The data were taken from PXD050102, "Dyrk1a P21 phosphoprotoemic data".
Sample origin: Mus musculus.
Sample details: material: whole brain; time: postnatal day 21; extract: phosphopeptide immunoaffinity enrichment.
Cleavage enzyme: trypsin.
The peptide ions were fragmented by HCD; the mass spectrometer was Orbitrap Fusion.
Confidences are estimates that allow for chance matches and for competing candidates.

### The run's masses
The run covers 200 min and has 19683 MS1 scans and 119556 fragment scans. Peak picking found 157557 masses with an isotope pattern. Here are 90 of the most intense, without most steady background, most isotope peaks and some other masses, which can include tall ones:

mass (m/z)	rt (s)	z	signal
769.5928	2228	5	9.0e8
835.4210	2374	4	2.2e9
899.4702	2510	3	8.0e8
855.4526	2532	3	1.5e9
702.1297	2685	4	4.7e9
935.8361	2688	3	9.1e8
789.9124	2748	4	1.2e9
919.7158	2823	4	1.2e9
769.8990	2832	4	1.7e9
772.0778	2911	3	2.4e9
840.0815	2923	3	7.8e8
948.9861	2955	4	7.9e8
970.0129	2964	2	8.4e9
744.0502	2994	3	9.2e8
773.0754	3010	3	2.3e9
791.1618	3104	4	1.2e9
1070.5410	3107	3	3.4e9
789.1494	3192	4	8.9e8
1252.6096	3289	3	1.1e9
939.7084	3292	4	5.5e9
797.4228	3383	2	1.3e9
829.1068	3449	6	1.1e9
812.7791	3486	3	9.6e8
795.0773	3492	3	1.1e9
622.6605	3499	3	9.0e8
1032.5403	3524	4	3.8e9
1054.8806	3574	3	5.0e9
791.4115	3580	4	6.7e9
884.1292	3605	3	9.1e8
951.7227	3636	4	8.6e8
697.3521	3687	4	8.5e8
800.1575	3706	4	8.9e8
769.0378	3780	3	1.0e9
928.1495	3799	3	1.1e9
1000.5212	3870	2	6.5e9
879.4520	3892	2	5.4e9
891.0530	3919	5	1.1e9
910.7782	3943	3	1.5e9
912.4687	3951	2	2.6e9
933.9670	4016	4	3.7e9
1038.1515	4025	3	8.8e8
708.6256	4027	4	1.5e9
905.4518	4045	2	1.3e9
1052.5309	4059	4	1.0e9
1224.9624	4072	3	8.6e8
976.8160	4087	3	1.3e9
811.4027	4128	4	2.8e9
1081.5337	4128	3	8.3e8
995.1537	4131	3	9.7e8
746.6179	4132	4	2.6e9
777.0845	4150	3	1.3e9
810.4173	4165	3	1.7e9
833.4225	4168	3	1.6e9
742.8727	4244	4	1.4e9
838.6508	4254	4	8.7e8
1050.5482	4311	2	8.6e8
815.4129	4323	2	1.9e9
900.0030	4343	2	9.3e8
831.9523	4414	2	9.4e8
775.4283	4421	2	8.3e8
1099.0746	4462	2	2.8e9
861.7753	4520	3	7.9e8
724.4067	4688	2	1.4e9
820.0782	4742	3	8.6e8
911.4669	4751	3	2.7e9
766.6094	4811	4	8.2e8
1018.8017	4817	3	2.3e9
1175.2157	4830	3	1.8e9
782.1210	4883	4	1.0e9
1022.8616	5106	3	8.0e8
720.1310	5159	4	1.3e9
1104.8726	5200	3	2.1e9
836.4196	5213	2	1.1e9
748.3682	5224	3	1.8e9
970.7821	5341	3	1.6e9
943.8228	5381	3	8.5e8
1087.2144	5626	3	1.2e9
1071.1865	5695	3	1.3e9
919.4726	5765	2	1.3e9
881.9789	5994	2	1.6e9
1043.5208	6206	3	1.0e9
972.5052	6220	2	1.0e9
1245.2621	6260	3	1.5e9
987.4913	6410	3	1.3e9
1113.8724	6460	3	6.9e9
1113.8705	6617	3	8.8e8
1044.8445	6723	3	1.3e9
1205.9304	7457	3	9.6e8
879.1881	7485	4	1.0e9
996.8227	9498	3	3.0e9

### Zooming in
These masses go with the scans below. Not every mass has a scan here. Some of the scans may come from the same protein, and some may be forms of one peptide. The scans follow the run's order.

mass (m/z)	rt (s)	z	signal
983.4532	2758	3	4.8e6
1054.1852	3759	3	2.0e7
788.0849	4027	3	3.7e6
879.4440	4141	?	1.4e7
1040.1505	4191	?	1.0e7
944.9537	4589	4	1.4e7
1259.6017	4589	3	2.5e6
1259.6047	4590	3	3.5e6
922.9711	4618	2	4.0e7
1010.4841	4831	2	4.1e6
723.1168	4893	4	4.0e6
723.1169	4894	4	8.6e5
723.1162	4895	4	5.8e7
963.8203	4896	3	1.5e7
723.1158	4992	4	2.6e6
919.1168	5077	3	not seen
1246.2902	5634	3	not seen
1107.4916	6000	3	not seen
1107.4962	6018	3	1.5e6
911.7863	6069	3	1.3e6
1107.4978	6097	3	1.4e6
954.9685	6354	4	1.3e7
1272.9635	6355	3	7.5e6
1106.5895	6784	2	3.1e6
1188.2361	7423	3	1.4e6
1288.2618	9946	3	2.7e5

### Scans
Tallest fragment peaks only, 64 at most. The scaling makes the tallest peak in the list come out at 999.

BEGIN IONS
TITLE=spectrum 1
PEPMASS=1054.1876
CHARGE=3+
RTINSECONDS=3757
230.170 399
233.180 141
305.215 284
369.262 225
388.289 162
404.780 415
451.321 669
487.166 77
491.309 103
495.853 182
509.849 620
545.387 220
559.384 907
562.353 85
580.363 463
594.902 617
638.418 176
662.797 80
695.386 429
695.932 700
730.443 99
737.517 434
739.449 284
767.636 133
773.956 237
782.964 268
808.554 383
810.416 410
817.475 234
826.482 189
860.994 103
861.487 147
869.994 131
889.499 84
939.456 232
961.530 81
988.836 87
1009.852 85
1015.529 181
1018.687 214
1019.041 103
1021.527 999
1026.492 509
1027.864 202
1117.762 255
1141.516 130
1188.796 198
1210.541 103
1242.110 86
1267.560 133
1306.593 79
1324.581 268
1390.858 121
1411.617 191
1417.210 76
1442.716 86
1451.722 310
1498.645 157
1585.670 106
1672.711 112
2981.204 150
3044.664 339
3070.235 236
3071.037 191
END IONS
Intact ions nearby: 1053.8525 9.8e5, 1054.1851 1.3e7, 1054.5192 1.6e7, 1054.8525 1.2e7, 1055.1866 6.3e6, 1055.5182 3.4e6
Putative IDs:
  (tmtpro)-K(tmtpro)APLVASDSSSSGGS(ph)DSEDDEK(tmtpro), secure
Assigned peaks: 305.215 (whole tag); 369.262 (b1 2+); 404.780 (b2 2+); 451.321 (y1); 509.849 (b4 2+); 559.384 (b5 2+); 562.353 (y2-H2O); 580.363 (y2); 594.902 (b6 2+); 638.418 (b7 2+); 662.797 (y10-H3PO4 2+); 695.386 (y3); 695.932 (b8 2+); 730.443 (b9-H2O 2+); 737.517 (b1); 739.449 (b9 2+); 773.956 (b10-H2O 2+); 782.964 (b10 2+); 808.554 (b2); 810.416 (y4); 817.475 (b11-H2O 2+); 826.482 (b11 2+); 860.994 (b12-H2O 2+); 861.487 (b12-NH3 2+); 869.994 (b12 2+); 889.499 (b13-H2O 2+); 939.456 (y5); 961.530 (b15-H3PO4 2+); 1018.687 (b4); 1019.041 (b16-H3PO4 2+); 1021.527 (precursor-H3PO4 3+); 1026.492 (y6); 1117.762 (b5); 1141.516 (y7); 1188.796 (b6); 1210.541 (y8-H3PO4); 1242.110 (b20-H3PO4 2+); 1267.560 (y9-H3PO4); 1324.581 (y10-H3PO4); 1390.858 (b8); 1411.617 (y11-H3PO4); 1498.645 (y12-H3PO4); 1585.670 (y13-H3PO4); 1672.711 (y14-H3PO4)

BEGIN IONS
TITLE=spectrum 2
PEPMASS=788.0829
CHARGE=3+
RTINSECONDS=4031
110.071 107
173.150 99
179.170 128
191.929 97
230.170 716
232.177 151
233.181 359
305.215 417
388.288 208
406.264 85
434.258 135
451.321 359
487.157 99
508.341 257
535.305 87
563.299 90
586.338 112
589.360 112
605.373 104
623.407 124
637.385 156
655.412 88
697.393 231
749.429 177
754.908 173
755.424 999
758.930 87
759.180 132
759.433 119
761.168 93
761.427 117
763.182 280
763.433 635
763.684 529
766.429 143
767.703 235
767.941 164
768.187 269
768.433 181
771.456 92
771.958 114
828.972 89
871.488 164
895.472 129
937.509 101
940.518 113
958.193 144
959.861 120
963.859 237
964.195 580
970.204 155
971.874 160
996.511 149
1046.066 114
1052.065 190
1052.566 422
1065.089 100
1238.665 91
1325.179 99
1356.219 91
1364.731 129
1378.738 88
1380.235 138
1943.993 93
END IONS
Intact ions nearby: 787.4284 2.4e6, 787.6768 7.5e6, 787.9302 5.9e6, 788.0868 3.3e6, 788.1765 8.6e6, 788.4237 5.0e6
Putative IDs:
  (tmtpro)-TEEK(tmtpro)IS(ph)DSEGFK(tmtpro), secure
Assigned peaks: 305.215 (whole tag); 406.264 (b1); 451.321 (y1); 535.305 (b2); 605.373 (b5 2+); 655.412 (y3); 697.393 (b7-H3PO4 2+); 755.424 (precursor-H3PO4 3+); 871.488 (y5)

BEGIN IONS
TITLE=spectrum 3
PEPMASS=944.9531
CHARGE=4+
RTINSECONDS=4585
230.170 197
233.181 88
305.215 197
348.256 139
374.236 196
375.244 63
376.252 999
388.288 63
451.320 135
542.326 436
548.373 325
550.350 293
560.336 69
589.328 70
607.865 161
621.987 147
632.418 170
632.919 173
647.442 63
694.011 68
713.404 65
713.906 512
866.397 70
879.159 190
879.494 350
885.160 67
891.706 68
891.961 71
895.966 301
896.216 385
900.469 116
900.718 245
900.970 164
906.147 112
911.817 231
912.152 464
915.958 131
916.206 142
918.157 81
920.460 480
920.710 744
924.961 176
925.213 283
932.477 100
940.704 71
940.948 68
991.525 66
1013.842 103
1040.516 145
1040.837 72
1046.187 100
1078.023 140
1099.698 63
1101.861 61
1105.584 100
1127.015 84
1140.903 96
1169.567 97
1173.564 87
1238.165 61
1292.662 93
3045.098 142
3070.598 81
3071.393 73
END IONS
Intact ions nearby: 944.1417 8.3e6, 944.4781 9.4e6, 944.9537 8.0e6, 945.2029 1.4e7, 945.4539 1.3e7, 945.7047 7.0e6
Putative IDs:
  (tmtpro)-APS(ph)PETQTC(cam)ILDTDGRGS(ph)PDDSK(tmtpro)EK(tmtpro), probable
Assigned peaks: 305.215 (whole tag); 348.256 (a1); 376.252 (b1); 451.320 (y1); 542.326 (b3-H3PO4); 550.350 (y4 2+); 607.865 (y5 2+); 621.987 (y11 3+); 694.011 (y13 3+); 713.906 (y7 2+); 866.397 (b5); 920.460 (precursor-H3PO4 4+); 920.710 (precursor-H3PO4 4+ M+1); 932.477 (y11 2+); 940.704 (precursor-NH3 4+); 940.948 (precursor-NH3 4+ M+1); 991.525 (y13-H3PO4 2+); 1040.516 (y13 2+); 1099.698 (y4); 1105.584 (y15-H3PO4 2+); 1127.015 (b18-H3PO4 2+); 1292.662 (y18-H3PO4 2+)

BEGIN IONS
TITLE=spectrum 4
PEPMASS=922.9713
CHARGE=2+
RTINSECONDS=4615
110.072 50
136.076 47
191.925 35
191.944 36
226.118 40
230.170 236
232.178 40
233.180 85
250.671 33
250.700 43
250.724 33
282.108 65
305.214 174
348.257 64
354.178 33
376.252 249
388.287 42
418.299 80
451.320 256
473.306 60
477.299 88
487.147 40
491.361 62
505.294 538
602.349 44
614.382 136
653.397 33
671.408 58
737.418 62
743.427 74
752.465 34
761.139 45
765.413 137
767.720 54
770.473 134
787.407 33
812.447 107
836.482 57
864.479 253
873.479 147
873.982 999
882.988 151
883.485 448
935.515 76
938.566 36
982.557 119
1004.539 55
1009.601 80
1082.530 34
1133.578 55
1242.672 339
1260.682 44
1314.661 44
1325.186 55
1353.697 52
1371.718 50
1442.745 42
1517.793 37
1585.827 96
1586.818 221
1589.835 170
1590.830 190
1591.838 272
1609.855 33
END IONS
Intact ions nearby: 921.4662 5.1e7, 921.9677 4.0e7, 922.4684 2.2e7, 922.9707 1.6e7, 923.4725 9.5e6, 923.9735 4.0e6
Putative IDs:
  (tmtpro)-AEPYVAS(ph)EYK(tmtpro), secure
Assigned peaks: 136.076 (imm Y); 305.214 (whole tag); 348.257 (a1); 376.252 (b1); 451.320 (y1); 477.299 (a2); 505.294 (b2); 602.349 (b3); 614.382 (y2); 737.418 (a4); 743.427 (y3); 765.413 (b4); 812.447 (y4-H3PO4); 836.482 (a5); 864.479 (b5); 873.982 (precursor-H3PO4 2+); 883.485 (y5-H3PO4); 935.515 (b6); 982.557 (y6-H3PO4); 1004.539 (b7-H3PO4); 1133.578 (b8-H3PO4); 1242.672 (y8-H3PO4); 1371.718 (y9-H3PO4)

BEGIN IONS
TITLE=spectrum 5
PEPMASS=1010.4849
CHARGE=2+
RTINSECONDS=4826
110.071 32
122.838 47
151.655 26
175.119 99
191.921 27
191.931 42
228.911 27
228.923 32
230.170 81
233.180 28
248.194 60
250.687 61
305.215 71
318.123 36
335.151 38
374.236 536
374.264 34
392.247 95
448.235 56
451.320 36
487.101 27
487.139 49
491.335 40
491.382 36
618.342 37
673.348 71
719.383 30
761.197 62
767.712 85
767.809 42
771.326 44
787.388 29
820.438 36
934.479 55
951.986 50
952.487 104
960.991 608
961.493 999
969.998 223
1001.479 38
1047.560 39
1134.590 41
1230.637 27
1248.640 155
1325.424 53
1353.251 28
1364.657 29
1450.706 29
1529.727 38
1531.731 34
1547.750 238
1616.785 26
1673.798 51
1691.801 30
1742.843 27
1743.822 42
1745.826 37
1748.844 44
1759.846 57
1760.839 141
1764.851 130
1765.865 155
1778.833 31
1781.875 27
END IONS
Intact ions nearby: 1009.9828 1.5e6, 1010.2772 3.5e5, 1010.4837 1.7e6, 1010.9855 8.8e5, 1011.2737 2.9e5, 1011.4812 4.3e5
Putative IDs:
  (tmtpro)-S(ph)PSDNSLNTTGIIC(cam)R selected as M+1, secure
Assigned peaks: 175.119 (y1); 305.215 (whole tag); 318.123 (y2-NH3); 335.151 (y2); 448.235 (y3); 618.342 (y5); 673.348 (b4-H3PO4); 719.383 (y6); 771.326 (b4); 787.388 (b5-H3PO4); 820.438 (y7); 934.479 (y8); 960.991 (precursor-H3PO4 2+); 961.493 (precursor-H3PO4 2+ M+1); 1001.479 (precursor-NH3 2+); 1047.560 (y9); 1134.590 (y10); 1230.637 (y11-H2O); 1248.640 (y11); 1450.706 (y13); 1529.727 (y14-H2O); 1547.750 (y14)

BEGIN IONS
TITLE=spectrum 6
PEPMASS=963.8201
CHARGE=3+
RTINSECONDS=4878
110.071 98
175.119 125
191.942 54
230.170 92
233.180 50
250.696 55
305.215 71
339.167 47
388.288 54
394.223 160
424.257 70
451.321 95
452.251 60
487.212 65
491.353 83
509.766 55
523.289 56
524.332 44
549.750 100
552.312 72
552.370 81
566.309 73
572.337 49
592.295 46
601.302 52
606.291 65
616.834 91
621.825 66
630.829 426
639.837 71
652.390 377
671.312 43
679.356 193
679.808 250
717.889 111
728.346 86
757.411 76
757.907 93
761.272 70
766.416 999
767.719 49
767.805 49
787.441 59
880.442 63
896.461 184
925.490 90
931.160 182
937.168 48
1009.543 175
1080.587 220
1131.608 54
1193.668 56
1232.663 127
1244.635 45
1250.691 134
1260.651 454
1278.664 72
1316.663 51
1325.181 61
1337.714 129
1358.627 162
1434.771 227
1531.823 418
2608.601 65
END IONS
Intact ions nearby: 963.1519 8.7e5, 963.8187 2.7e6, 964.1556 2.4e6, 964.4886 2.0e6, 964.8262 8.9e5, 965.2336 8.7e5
Putative IDs:
  (tmtpro)-RQES(ph)GSSLEPPSGLALEDGAHVLR, probable
Assigned peaks: 110.071 (imm H); 175.119 (y1); 305.215 (whole tag); 339.167 (int(PPSG)); 394.223 (b4-H3PO4 2+); 452.251 (int(PPSGL)); 509.766 (b7-H3PO4 2+); 523.289 (int(PPSGLA)); 524.332 (y4); 549.750 (b7-H2O 2+); 566.309 (b8-H3PO4 2+); 606.291 (b8-H2O 2+); 630.829 (b9-H3PO4 2+); 652.390 (y6); 671.312 (b9-NH3 2+); 679.356 (b10-H3PO4 2+); 717.889 (y14 2+); 728.346 (b10 2+); 757.411 (y15-H2O 2+); 757.907 (y15-NH3 2+); 766.416 (y15 2+); 787.441 (b4-H3PO4); 896.461 (y8); 931.160 (precursor-H3PO4 3+); 1009.543 (y9); 1080.587 (y10); 1131.608 (b8-H3PO4); 1193.668 (y11); 1250.691 (y12); 1260.651 (b9-H3PO4); 1337.714 (y13); 1358.627 (b9); 1434.771 (y14); 1531.823 (y15)

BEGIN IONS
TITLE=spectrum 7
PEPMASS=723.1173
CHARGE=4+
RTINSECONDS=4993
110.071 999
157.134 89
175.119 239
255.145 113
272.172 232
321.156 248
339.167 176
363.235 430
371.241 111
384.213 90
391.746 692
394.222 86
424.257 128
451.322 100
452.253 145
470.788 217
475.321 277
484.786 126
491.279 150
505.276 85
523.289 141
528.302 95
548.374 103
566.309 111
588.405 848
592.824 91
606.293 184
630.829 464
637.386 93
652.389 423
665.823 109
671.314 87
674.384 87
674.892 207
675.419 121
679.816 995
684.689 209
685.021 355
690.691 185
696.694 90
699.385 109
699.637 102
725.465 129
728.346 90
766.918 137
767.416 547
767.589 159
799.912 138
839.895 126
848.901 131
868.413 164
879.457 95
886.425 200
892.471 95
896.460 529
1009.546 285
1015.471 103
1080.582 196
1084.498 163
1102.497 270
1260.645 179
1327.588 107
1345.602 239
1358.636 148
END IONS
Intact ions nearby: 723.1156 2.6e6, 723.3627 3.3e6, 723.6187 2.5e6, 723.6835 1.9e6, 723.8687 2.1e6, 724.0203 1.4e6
The same neutral mass as scan 6, in a different charge state, but 2 min later. Shared peaks include that scan's b9, b10 2+, y1, y6, y8, y9 and y10.
Putative IDs:
  (tmtpro)-RQES(ph)GSSLEPPSGLALEDGAHVLR, favoured
  (tmtpro)-RQESGS(ph)SLEPPSGLALEDGAHVLR, outside chance
The doubt is over which residue is modified.
Assigned peaks under the best match: 110.071 (imm H); 175.119 (y1); 339.167 (int(PPSG)); 384.213 (y7 2+); 394.222 (b4-H3PO4 2+); 452.253 (int(PPSGL)); 505.276 (y9 2+); 523.289 (int(PPSGLA)); 566.309 (b8-H3PO4 2+); 606.293 (b8-H2O 2+); 630.829 (b9-H3PO4 2+); 652.389 (y6); 679.816 (b9 2+); 728.346 (b10 2+); 767.416 (y7); 799.912 (b13-H3PO4 2+); 839.895 (b13-H2O 2+); 848.901 (b13 2+); 896.460 (y8); 1009.546 (y9); 1080.582 (y10); 1260.645 (b9-H3PO4); 1358.636 (b9)

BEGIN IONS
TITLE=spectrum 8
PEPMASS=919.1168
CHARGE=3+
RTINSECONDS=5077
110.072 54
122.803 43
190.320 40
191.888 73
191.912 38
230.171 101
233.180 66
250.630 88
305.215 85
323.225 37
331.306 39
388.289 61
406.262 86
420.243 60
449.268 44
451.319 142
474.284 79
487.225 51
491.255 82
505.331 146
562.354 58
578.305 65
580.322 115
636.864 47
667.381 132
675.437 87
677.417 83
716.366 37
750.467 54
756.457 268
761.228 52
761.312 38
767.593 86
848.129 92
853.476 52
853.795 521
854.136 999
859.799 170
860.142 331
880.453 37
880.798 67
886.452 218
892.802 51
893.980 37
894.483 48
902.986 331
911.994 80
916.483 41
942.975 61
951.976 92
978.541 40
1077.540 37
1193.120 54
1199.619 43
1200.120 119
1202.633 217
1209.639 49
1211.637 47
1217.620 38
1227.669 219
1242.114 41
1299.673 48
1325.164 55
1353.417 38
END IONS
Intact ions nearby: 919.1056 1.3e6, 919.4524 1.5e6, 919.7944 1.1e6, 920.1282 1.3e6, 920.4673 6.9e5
Putative IDs:
  (tmtpro)-GSLISTDS(ph)GNS(ph)LPDRNPEK(tmtpro), uncertain
  (tmtpro)-GSLIS(ph)TDS(ph)GNSLPDRNPEK(tmtpro), outside chance
  (tmtpro)-GSLIS(ph)TDSGNS(ph)LPDRNPEK(tmtpro), outside chance
  (tmtpro)-GSLIS(ph)T(ph)DSGNSLPDRNPEK(tmtpro), outside chance
The doubt is over which residue is modified.
Assigned peaks under the best match: 305.215 (whole tag); 449.268 (b2); 451.319 (y1); 474.284 (y5 2+); 562.354 (b3); 580.322 (y7 2+); 636.864 (y8 2+); 675.437 (b4); 677.417 (y3); 886.452 (precursor-H3PO4 3+); 978.541 (b7)

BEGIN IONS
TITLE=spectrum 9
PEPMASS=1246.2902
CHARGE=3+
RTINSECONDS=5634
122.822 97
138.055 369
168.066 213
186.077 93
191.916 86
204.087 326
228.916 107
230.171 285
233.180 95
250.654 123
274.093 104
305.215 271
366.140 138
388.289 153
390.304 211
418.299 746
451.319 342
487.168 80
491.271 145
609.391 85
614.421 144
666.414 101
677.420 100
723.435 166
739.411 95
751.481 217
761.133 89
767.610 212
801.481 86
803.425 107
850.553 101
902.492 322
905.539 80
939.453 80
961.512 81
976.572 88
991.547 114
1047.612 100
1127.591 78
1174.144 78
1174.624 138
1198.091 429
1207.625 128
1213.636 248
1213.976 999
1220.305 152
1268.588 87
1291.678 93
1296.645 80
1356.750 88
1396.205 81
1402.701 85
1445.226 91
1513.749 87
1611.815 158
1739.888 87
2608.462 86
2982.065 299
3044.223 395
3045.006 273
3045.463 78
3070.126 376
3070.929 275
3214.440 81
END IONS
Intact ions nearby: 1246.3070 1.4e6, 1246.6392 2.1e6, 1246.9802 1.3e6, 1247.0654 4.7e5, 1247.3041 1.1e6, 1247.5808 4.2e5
Putative IDs:
  (tmtpro)-LPVHVYEVDEEADK(tmtpro)DEDAAS(ph)LGSQK(tmtpro), secure
Assigned peaks: 305.215 (whole tag); 390.304 (a1); 418.299 (b1); 451.319 (y1); 614.421 (b3); 666.414 (y3); 723.435 (y4); 751.481 (b4); 850.553 (b5); 905.539 (y6-H3PO4); 976.572 (y7-H3PO4); 1047.612 (y8-H3PO4); 1127.591 (y8-H2O); 1174.624 (b15 2+); 1213.636 (precursor-H3PO4 3+); 1213.976 (precursor-H3PO4 3+ M+1); 1291.678 (y10-H3PO4); 1296.645 (b17 2+); 1356.750 (b9)

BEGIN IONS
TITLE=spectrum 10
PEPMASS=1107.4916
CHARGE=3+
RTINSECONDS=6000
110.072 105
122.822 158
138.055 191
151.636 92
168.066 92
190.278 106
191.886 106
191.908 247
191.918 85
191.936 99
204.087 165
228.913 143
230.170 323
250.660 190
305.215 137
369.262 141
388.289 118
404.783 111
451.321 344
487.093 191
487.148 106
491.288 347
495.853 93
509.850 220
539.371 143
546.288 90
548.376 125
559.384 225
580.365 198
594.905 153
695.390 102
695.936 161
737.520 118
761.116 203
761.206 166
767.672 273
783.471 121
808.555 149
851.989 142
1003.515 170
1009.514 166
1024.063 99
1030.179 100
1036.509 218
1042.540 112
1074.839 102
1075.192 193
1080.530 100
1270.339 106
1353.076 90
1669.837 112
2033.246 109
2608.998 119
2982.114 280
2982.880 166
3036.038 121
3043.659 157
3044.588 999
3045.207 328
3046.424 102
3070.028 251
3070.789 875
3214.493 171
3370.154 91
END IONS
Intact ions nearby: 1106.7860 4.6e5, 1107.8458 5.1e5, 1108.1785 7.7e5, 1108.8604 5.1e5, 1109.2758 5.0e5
Putative IDs: not identified

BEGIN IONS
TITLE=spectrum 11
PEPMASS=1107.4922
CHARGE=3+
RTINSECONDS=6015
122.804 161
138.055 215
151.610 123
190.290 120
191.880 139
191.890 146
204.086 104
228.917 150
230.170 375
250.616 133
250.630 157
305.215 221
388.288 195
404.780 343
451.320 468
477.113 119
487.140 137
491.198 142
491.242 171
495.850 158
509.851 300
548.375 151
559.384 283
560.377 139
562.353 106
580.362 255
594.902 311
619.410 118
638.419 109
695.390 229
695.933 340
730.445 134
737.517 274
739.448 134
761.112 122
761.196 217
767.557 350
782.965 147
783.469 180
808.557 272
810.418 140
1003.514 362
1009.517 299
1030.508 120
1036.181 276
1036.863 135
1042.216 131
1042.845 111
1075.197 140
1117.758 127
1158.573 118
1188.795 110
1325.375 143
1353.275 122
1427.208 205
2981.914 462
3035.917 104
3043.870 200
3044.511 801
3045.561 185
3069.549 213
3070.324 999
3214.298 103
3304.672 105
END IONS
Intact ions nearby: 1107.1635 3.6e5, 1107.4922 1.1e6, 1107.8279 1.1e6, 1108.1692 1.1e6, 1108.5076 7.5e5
Putative IDs:
  (tmtpro)-K(tmtpro)APLVASDSSSS(ph)GGS(ph)DS(ph)EDDEK(tmtpro), outside chance
  (tmtpro)-K(tmtpro)APLVASDSSS(ph)SGGS(ph)DS(ph)EDDEK(tmtpro), outside chance
  (tmtpro)-K(tmtpro)APLVASDSSS(ph)S(ph)GGS(ph)DSEDDEK(tmtpro), outside chance
  (tmtpro)-K(tmtpro)APLVASDSSS(ph)S(ph)GGSDS(ph)EDDEK(tmtpro), outside chance
The doubt is over which residue is modified.
Assigned peaks under the best match: 305.215 (whole tag); 404.780 (b2 2+); 451.320 (y1); 509.851 (b4 2+); 559.384 (b5 2+); 562.353 (y2-H2O); 580.362 (y2); 594.902 (b6 2+); 638.419 (b7 2+); 695.390 (y3); 695.933 (b8 2+); 730.445 (b9-H2O 2+); 737.517 (b1); 739.448 (b9 2+); 782.965 (b10 2+); 783.469 (b10 2+ M+1); 808.557 (b2); 810.418 (y4); 1117.758 (b5); 1188.795 (b6)

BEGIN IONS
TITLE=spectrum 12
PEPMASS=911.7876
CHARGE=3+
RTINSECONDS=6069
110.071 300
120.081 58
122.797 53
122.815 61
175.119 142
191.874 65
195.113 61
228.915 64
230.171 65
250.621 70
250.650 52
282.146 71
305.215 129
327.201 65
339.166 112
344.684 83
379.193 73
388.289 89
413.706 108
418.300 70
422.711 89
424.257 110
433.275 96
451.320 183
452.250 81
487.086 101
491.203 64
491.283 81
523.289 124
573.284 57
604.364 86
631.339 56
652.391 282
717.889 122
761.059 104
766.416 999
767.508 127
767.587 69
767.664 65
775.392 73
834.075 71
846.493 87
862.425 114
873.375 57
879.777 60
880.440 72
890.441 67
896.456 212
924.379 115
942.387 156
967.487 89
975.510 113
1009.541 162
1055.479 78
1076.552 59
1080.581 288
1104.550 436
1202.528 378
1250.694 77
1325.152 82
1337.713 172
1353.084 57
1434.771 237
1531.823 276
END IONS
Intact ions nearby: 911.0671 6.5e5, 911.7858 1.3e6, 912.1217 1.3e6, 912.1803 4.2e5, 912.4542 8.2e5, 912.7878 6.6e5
Relative to scan 6, this peptide measures about 156.10 Da lighter. Shared peaks include that scan's y9, y10, y12, y13, y14, y14 2+, y15 and y15 2+. Shifted by that mass: that scan's b9 to 1202.528 (b8 here).
Putative IDs:
  (tmtpro)-QES(ph)GSSLEPPSGLALEDGAHVLR, probable
Assigned peaks: 110.071 (imm H); 175.119 (y1); 195.113 (int(PP)); 282.146 (int(PPS)); 305.215 (whole tag); 339.166 (int(PPSG)); 433.275 (b1); 452.250 (int(PPSGL)); 523.289 (int(PPSGLA)); 631.339 (b3-H3PO4); 652.391 (y6); 717.889 (y14 2+); 766.416 (y15 2+); 775.392 (b5-H3PO4); 862.425 (b6-H3PO4); 873.375 (b5); 896.456 (y8); 942.387 (b6-H2O); 975.510 (b7-H3PO4); 1009.541 (y9); 1055.479 (b7-H2O); 1080.581 (y10); 1104.550 (b8-H3PO4); 1202.528 (b8); 1250.694 (y12); 1337.713 (y13); 1434.771 (y14); 1531.823 (y15)

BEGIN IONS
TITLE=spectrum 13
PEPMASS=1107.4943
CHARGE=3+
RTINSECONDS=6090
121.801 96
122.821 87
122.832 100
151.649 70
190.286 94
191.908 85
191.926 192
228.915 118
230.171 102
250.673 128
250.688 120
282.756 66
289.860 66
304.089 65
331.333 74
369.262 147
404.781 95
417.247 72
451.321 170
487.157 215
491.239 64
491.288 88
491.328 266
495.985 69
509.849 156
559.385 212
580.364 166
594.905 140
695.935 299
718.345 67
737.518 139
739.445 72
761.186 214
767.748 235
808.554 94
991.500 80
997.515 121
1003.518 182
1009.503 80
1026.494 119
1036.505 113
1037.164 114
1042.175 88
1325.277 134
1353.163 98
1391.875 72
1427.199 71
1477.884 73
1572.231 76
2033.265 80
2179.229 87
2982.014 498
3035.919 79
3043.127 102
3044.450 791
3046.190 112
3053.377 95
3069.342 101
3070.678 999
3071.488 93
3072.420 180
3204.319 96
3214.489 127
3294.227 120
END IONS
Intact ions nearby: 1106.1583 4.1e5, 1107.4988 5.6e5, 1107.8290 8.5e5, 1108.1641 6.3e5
Putative IDs:
  (tmtpro)-K(tmtpro)APLVASDSSS(ph)S(ph)GGS(ph)DSEDDEK(tmtpro), outside chance
  (tmtpro)-K(tmtpro)APLVASDSS(ph)S(ph)S(ph)GGSDSEDDEK(tmtpro), outside chance
  (tmtpro)-K(tmtpro)APLVASDSS(ph)S(ph)SGGS(ph)DSEDDEK(tmtpro), outside chance
  (tmtpro)-K(tmtpro)APLVASDSS(ph)SS(ph)GGS(ph)DSEDDEK(tmtpro), outside chance
The doubt is over which residue is modified.
Assigned peaks under the best match: 369.262 (b1 2+); 404.781 (b2 2+); 451.321 (y1); 509.849 (b4 2+); 559.385 (b5 2+); 580.364 (y2); 594.905 (b6 2+); 695.935 (b8 2+); 737.518 (b1); 739.445 (b9 2+); 808.554 (b2); 1026.494 (y6); 1477.884 (b9)

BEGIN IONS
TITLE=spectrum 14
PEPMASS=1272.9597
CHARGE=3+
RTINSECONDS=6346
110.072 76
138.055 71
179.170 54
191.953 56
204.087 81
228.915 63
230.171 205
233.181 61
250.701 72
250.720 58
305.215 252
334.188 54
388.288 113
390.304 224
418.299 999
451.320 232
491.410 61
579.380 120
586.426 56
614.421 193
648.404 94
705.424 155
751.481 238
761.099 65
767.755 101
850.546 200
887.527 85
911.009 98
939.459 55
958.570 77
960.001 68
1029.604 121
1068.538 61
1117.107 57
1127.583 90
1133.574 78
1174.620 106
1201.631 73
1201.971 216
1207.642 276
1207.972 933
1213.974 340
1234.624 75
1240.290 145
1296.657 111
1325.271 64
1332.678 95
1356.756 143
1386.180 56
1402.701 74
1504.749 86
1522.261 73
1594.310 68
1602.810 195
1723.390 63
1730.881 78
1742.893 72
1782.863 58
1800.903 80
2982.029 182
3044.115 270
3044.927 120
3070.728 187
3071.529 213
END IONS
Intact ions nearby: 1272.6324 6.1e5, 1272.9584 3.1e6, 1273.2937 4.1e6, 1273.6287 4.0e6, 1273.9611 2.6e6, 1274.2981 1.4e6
Against scan 9, the neutral mass is about 80.01 Da heavier. Shared peaks include scan 9's b1, b3, b4, b5, b9, b15 2+, b17 2+ and y1.
Putative IDs:
  (tmtpro)-LPVHVYEVDEEADK(tmtpro)DEDAAS(ph)LGS(ph)QK(tmtpro), secure
Assigned peaks: 110.072 (imm H); 305.215 (whole tag); 334.188 (int(PVH)); 390.304 (a1); 418.299 (b1); 451.320 (y1); 579.380 (y2); 586.426 (a3); 614.421 (b3); 648.404 (y3-H3PO4); 705.424 (y4-H3PO4); 751.481 (b4); 850.546 (b5); 960.001 (y12-H3PO4 2+); 1117.107 (b14 2+); 1127.583 (y8-H3PO4); 1174.620 (b15 2+); 1240.290 (precursor-H3PO4 3+); 1296.657 (b17 2+); 1356.756 (b9); 1800.903 (b13)

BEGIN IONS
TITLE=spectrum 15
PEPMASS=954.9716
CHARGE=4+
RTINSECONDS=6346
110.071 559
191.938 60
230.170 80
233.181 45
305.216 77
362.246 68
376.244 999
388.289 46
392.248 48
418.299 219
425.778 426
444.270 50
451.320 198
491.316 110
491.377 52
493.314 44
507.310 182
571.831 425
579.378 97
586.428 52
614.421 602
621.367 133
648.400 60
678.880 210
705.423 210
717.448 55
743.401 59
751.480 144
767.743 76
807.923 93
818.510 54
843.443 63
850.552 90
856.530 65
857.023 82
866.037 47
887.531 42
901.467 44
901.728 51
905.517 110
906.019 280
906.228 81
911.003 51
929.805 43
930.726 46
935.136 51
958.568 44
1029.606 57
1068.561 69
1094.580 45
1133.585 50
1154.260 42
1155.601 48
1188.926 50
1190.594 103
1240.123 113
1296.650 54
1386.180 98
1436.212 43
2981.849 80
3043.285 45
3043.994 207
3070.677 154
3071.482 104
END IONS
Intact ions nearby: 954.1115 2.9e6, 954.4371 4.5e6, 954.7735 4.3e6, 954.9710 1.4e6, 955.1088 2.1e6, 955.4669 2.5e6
Same neutral mass as scan 14, at another charge and at about the same time. The peaks in common include scan 14's b1, b3, b4, b5, b17 2+, y1 and y2.
Putative IDs:
  (tmtpro)-LPVHVYEVDEEADK(tmtpro)DEDAAS(ph)LGS(ph)QK(tmtpro), secure
Assigned peaks: 110.071 (imm H); 305.216 (whole tag); 376.244 (b4 2+); 418.299 (b1); 425.778 (b5 2+); 451.320 (y1); 507.310 (b6 2+); 571.831 (b7 2+); 579.378 (y2); 586.428 (a3); 614.421 (b3); 621.367 (b8 2+); 648.400 (y3-H3PO4); 678.880 (b9 2+); 705.423 (y4-H3PO4); 743.401 (b10 2+); 751.480 (b4); 807.923 (b11 2+); 818.510 (y5-H3PO4); 843.443 (b12 2+); 850.552 (b5); 1296.650 (b17 2+); 3071.482 (b22)

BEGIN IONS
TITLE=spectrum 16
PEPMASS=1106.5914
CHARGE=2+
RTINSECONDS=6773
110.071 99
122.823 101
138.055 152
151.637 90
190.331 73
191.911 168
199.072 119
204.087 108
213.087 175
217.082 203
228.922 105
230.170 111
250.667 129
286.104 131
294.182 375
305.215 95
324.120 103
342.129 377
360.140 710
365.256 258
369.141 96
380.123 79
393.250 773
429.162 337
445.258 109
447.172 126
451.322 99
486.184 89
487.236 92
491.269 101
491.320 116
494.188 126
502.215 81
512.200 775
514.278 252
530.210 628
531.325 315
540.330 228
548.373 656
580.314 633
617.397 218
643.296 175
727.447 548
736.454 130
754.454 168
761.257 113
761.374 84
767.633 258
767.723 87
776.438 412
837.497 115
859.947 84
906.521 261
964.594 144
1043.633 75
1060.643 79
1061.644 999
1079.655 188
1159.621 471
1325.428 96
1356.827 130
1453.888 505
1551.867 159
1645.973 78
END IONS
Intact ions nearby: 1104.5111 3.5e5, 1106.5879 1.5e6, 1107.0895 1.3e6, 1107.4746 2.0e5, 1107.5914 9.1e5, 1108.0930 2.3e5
Putative IDs:
  (ac)-TSESTLPPVVPPLHS(ph)PK(tmtpro), secure
Assigned peaks: 110.071 (imm H); 199.072 (int(SE-H2O)); 213.087 (b2-H2O); 217.082 (int(SE)); 294.182 (int(PPV)); 305.215 (whole tag); 342.129 (b3-H2O); 360.140 (b3); 393.250 (int(PPVV)); 429.162 (b4-H2O); 445.258 (int(PPLH)); 447.172 (b4); 451.322 (y1); 530.210 (b5-H2O); 548.373 (y2); 617.397 (y3-H3PO4); 643.296 (b6-H2O); 727.447 (y11-H3PO4 2+); 754.454 (y4-H3PO4); 776.438 (y11 2+); 964.594 (y6-H3PO4); 1061.644 (y7-H3PO4); 1159.621 (y7); 1356.827 (y10-H3PO4); 1453.888 (y11-H3PO4); 1551.867 (y11)

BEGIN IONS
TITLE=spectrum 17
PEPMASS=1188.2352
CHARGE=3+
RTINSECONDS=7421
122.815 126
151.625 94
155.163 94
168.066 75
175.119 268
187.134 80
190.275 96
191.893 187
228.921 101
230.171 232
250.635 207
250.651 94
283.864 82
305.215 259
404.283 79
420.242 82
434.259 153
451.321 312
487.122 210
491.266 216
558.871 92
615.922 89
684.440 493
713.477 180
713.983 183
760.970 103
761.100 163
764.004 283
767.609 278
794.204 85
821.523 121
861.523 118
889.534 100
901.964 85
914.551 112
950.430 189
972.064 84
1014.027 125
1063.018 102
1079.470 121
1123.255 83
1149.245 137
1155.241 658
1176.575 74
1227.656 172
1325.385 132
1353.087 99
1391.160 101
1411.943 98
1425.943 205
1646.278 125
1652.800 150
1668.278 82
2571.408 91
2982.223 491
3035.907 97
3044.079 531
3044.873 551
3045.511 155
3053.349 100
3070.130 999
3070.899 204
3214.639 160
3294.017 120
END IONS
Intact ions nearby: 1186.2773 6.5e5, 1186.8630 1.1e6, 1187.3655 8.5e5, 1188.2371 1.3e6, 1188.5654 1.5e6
Putative IDs:
  (tmtpro)-EEEEEEEES(ph)DDADDTPVLK(tmtpro)PVSLLR selected as M+1, probable
Assigned peaks: 175.119 (y1); 305.215 (whole tag); 434.259 (b1); 558.871 (y7 2+); 684.440 (y6); 713.477 (y10 2+); 713.983 (y10 2+ M+1); 764.004 (y11 2+); 821.523 (y12 2+); 914.551 (y14 2+); 950.430 (b5); 972.064 (y15 2+); 1079.470 (b6); 1155.241 (precursor-H3PO4 3+); 1425.943 (y10)

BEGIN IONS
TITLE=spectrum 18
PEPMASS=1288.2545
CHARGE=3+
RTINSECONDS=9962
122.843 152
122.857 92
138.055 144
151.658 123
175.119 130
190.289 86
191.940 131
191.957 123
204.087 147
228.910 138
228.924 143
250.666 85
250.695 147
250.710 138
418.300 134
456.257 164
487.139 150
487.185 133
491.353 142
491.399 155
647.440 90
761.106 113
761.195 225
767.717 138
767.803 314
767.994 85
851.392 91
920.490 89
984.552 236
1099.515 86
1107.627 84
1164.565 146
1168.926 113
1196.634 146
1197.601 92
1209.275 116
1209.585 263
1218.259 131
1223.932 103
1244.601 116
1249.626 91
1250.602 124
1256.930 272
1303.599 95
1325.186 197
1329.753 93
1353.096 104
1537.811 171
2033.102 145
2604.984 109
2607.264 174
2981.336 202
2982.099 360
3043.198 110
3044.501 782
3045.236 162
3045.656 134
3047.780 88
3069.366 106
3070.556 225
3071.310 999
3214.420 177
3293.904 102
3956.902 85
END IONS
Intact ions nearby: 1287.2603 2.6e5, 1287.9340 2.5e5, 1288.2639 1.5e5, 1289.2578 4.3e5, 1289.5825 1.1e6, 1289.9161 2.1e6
Putative IDs: no peptide assigned

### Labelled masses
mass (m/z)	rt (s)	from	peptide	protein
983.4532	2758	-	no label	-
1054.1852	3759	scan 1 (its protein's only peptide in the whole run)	(tmtpro)-K(tmtpro)APLVASDSSSSGGS(ph)DSEDDEK(tmtpro)	Ppp6r2 (rests on one peptide)
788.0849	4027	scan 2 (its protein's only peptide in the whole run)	(tmtpro)-TEEK(tmtpro)IS(ph)DSEGFK(tmtpro)	Sfpq (rests on one peptide)
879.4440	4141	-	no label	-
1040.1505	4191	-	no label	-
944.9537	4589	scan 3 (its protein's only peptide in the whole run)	(tmtpro)-APS(ph)PETQTC(cam)ILDTDGRGS(ph)PDDSK(tmtpro)EK(tmtpro)	Gpr151 (rests on one peptide)
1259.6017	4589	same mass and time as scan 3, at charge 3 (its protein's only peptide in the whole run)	(tmtpro)-APS(ph)PETQTC(cam)ILDTDGRGS(ph)PDDSK(tmtpro)EK(tmtpro)	Gpr151 (rests on one peptide)
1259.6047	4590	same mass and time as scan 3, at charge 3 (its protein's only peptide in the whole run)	(tmtpro)-APS(ph)PETQTC(cam)ILDTDGRGS(ph)PDDSK(tmtpro)EK(tmtpro)	Gpr151 (rests on one peptide)
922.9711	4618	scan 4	(tmtpro)-AEPYVAS(ph)EYK(tmtpro)	Dock9
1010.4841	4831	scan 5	(tmtpro)-S(ph)PSDNSLNTTGIIC(cam)R selected as M+1	Trappc10
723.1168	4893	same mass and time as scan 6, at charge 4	(tmtpro)-RQES(ph)GSSLEPPSGLALEDGAHVLR	Trappc10
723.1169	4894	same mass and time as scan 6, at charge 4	(tmtpro)-RQES(ph)GSSLEPPSGLALEDGAHVLR	Trappc10
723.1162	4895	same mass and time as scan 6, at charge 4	(tmtpro)-RQES(ph)GSSLEPPSGLALEDGAHVLR	Trappc10
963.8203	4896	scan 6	(tmtpro)-RQES(ph)GSSLEPPSGLALEDGAHVLR	Trappc10
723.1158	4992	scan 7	(tmtpro)-RQES(ph)GSSLEPPSGLALEDGAHVLR (site uncertain)	Trappc10
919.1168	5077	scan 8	(tmtpro)-GSLISTDS(ph)GNS(ph)LPDRNPEK(tmtpro) (uncertain)	Dock9, if the peptide is right
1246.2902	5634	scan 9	(tmtpro)-LPVHVYEVDEEADK(tmtpro)DEDAAS(ph)LGSQK(tmtpro)	Dock9
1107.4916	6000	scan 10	no label	-
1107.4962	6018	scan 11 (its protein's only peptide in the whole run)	(tmtpro)-K(tmtpro)APLVASDSSSS(ph)GGS(ph)DS(ph)EDDEK(tmtpro) (only a guess)	Ppp6r2, if the peptide is right (rests on one peptide)
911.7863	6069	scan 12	(tmtpro)-QES(ph)GSSLEPPSGLALEDGAHVLR	Trappc10
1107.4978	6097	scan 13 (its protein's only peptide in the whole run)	(tmtpro)-K(tmtpro)APLVASDSSS(ph)S(ph)GGS(ph)DSEDDEK(tmtpro) (site uncertain)	Ppp6r2 (rests on one peptide)
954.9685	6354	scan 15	(tmtpro)-LPVHVYEVDEEADK(tmtpro)DEDAAS(ph)LGS(ph)QK(tmtpro)	Dock9
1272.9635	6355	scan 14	(tmtpro)-LPVHVYEVDEEADK(tmtpro)DEDAAS(ph)LGS(ph)QK(tmtpro)	Dock9
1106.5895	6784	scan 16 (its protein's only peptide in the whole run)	(ac)-TSESTLPPVVPPLHS(ph)PK(tmtpro)	Csdc2 (rests on one peptide)
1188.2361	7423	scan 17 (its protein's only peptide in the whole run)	(tmtpro)-EEEEEEEES(ph)DDADDTPVLK(tmtpro)PVSLLR selected as M+1	Kat6a (rests on one peptide)
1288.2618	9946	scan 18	no label	-

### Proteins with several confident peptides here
- Scans 4, 9, 14 and 15: 2 peptides of Dedicator of cytokinesis protein 9 (Dock9, Q8BIK4). These scans cover residues 159-183 and 930-939 of its 2055 residues. Scan 8 may belong here too.
- Scans 5, 6, 7 and 12: 3 peptides of Trafficking protein particle complex subunit 10 (Trappc10, Q3TLI0). These scans cover residues 682-696 and 704-727 of its 1258 residues.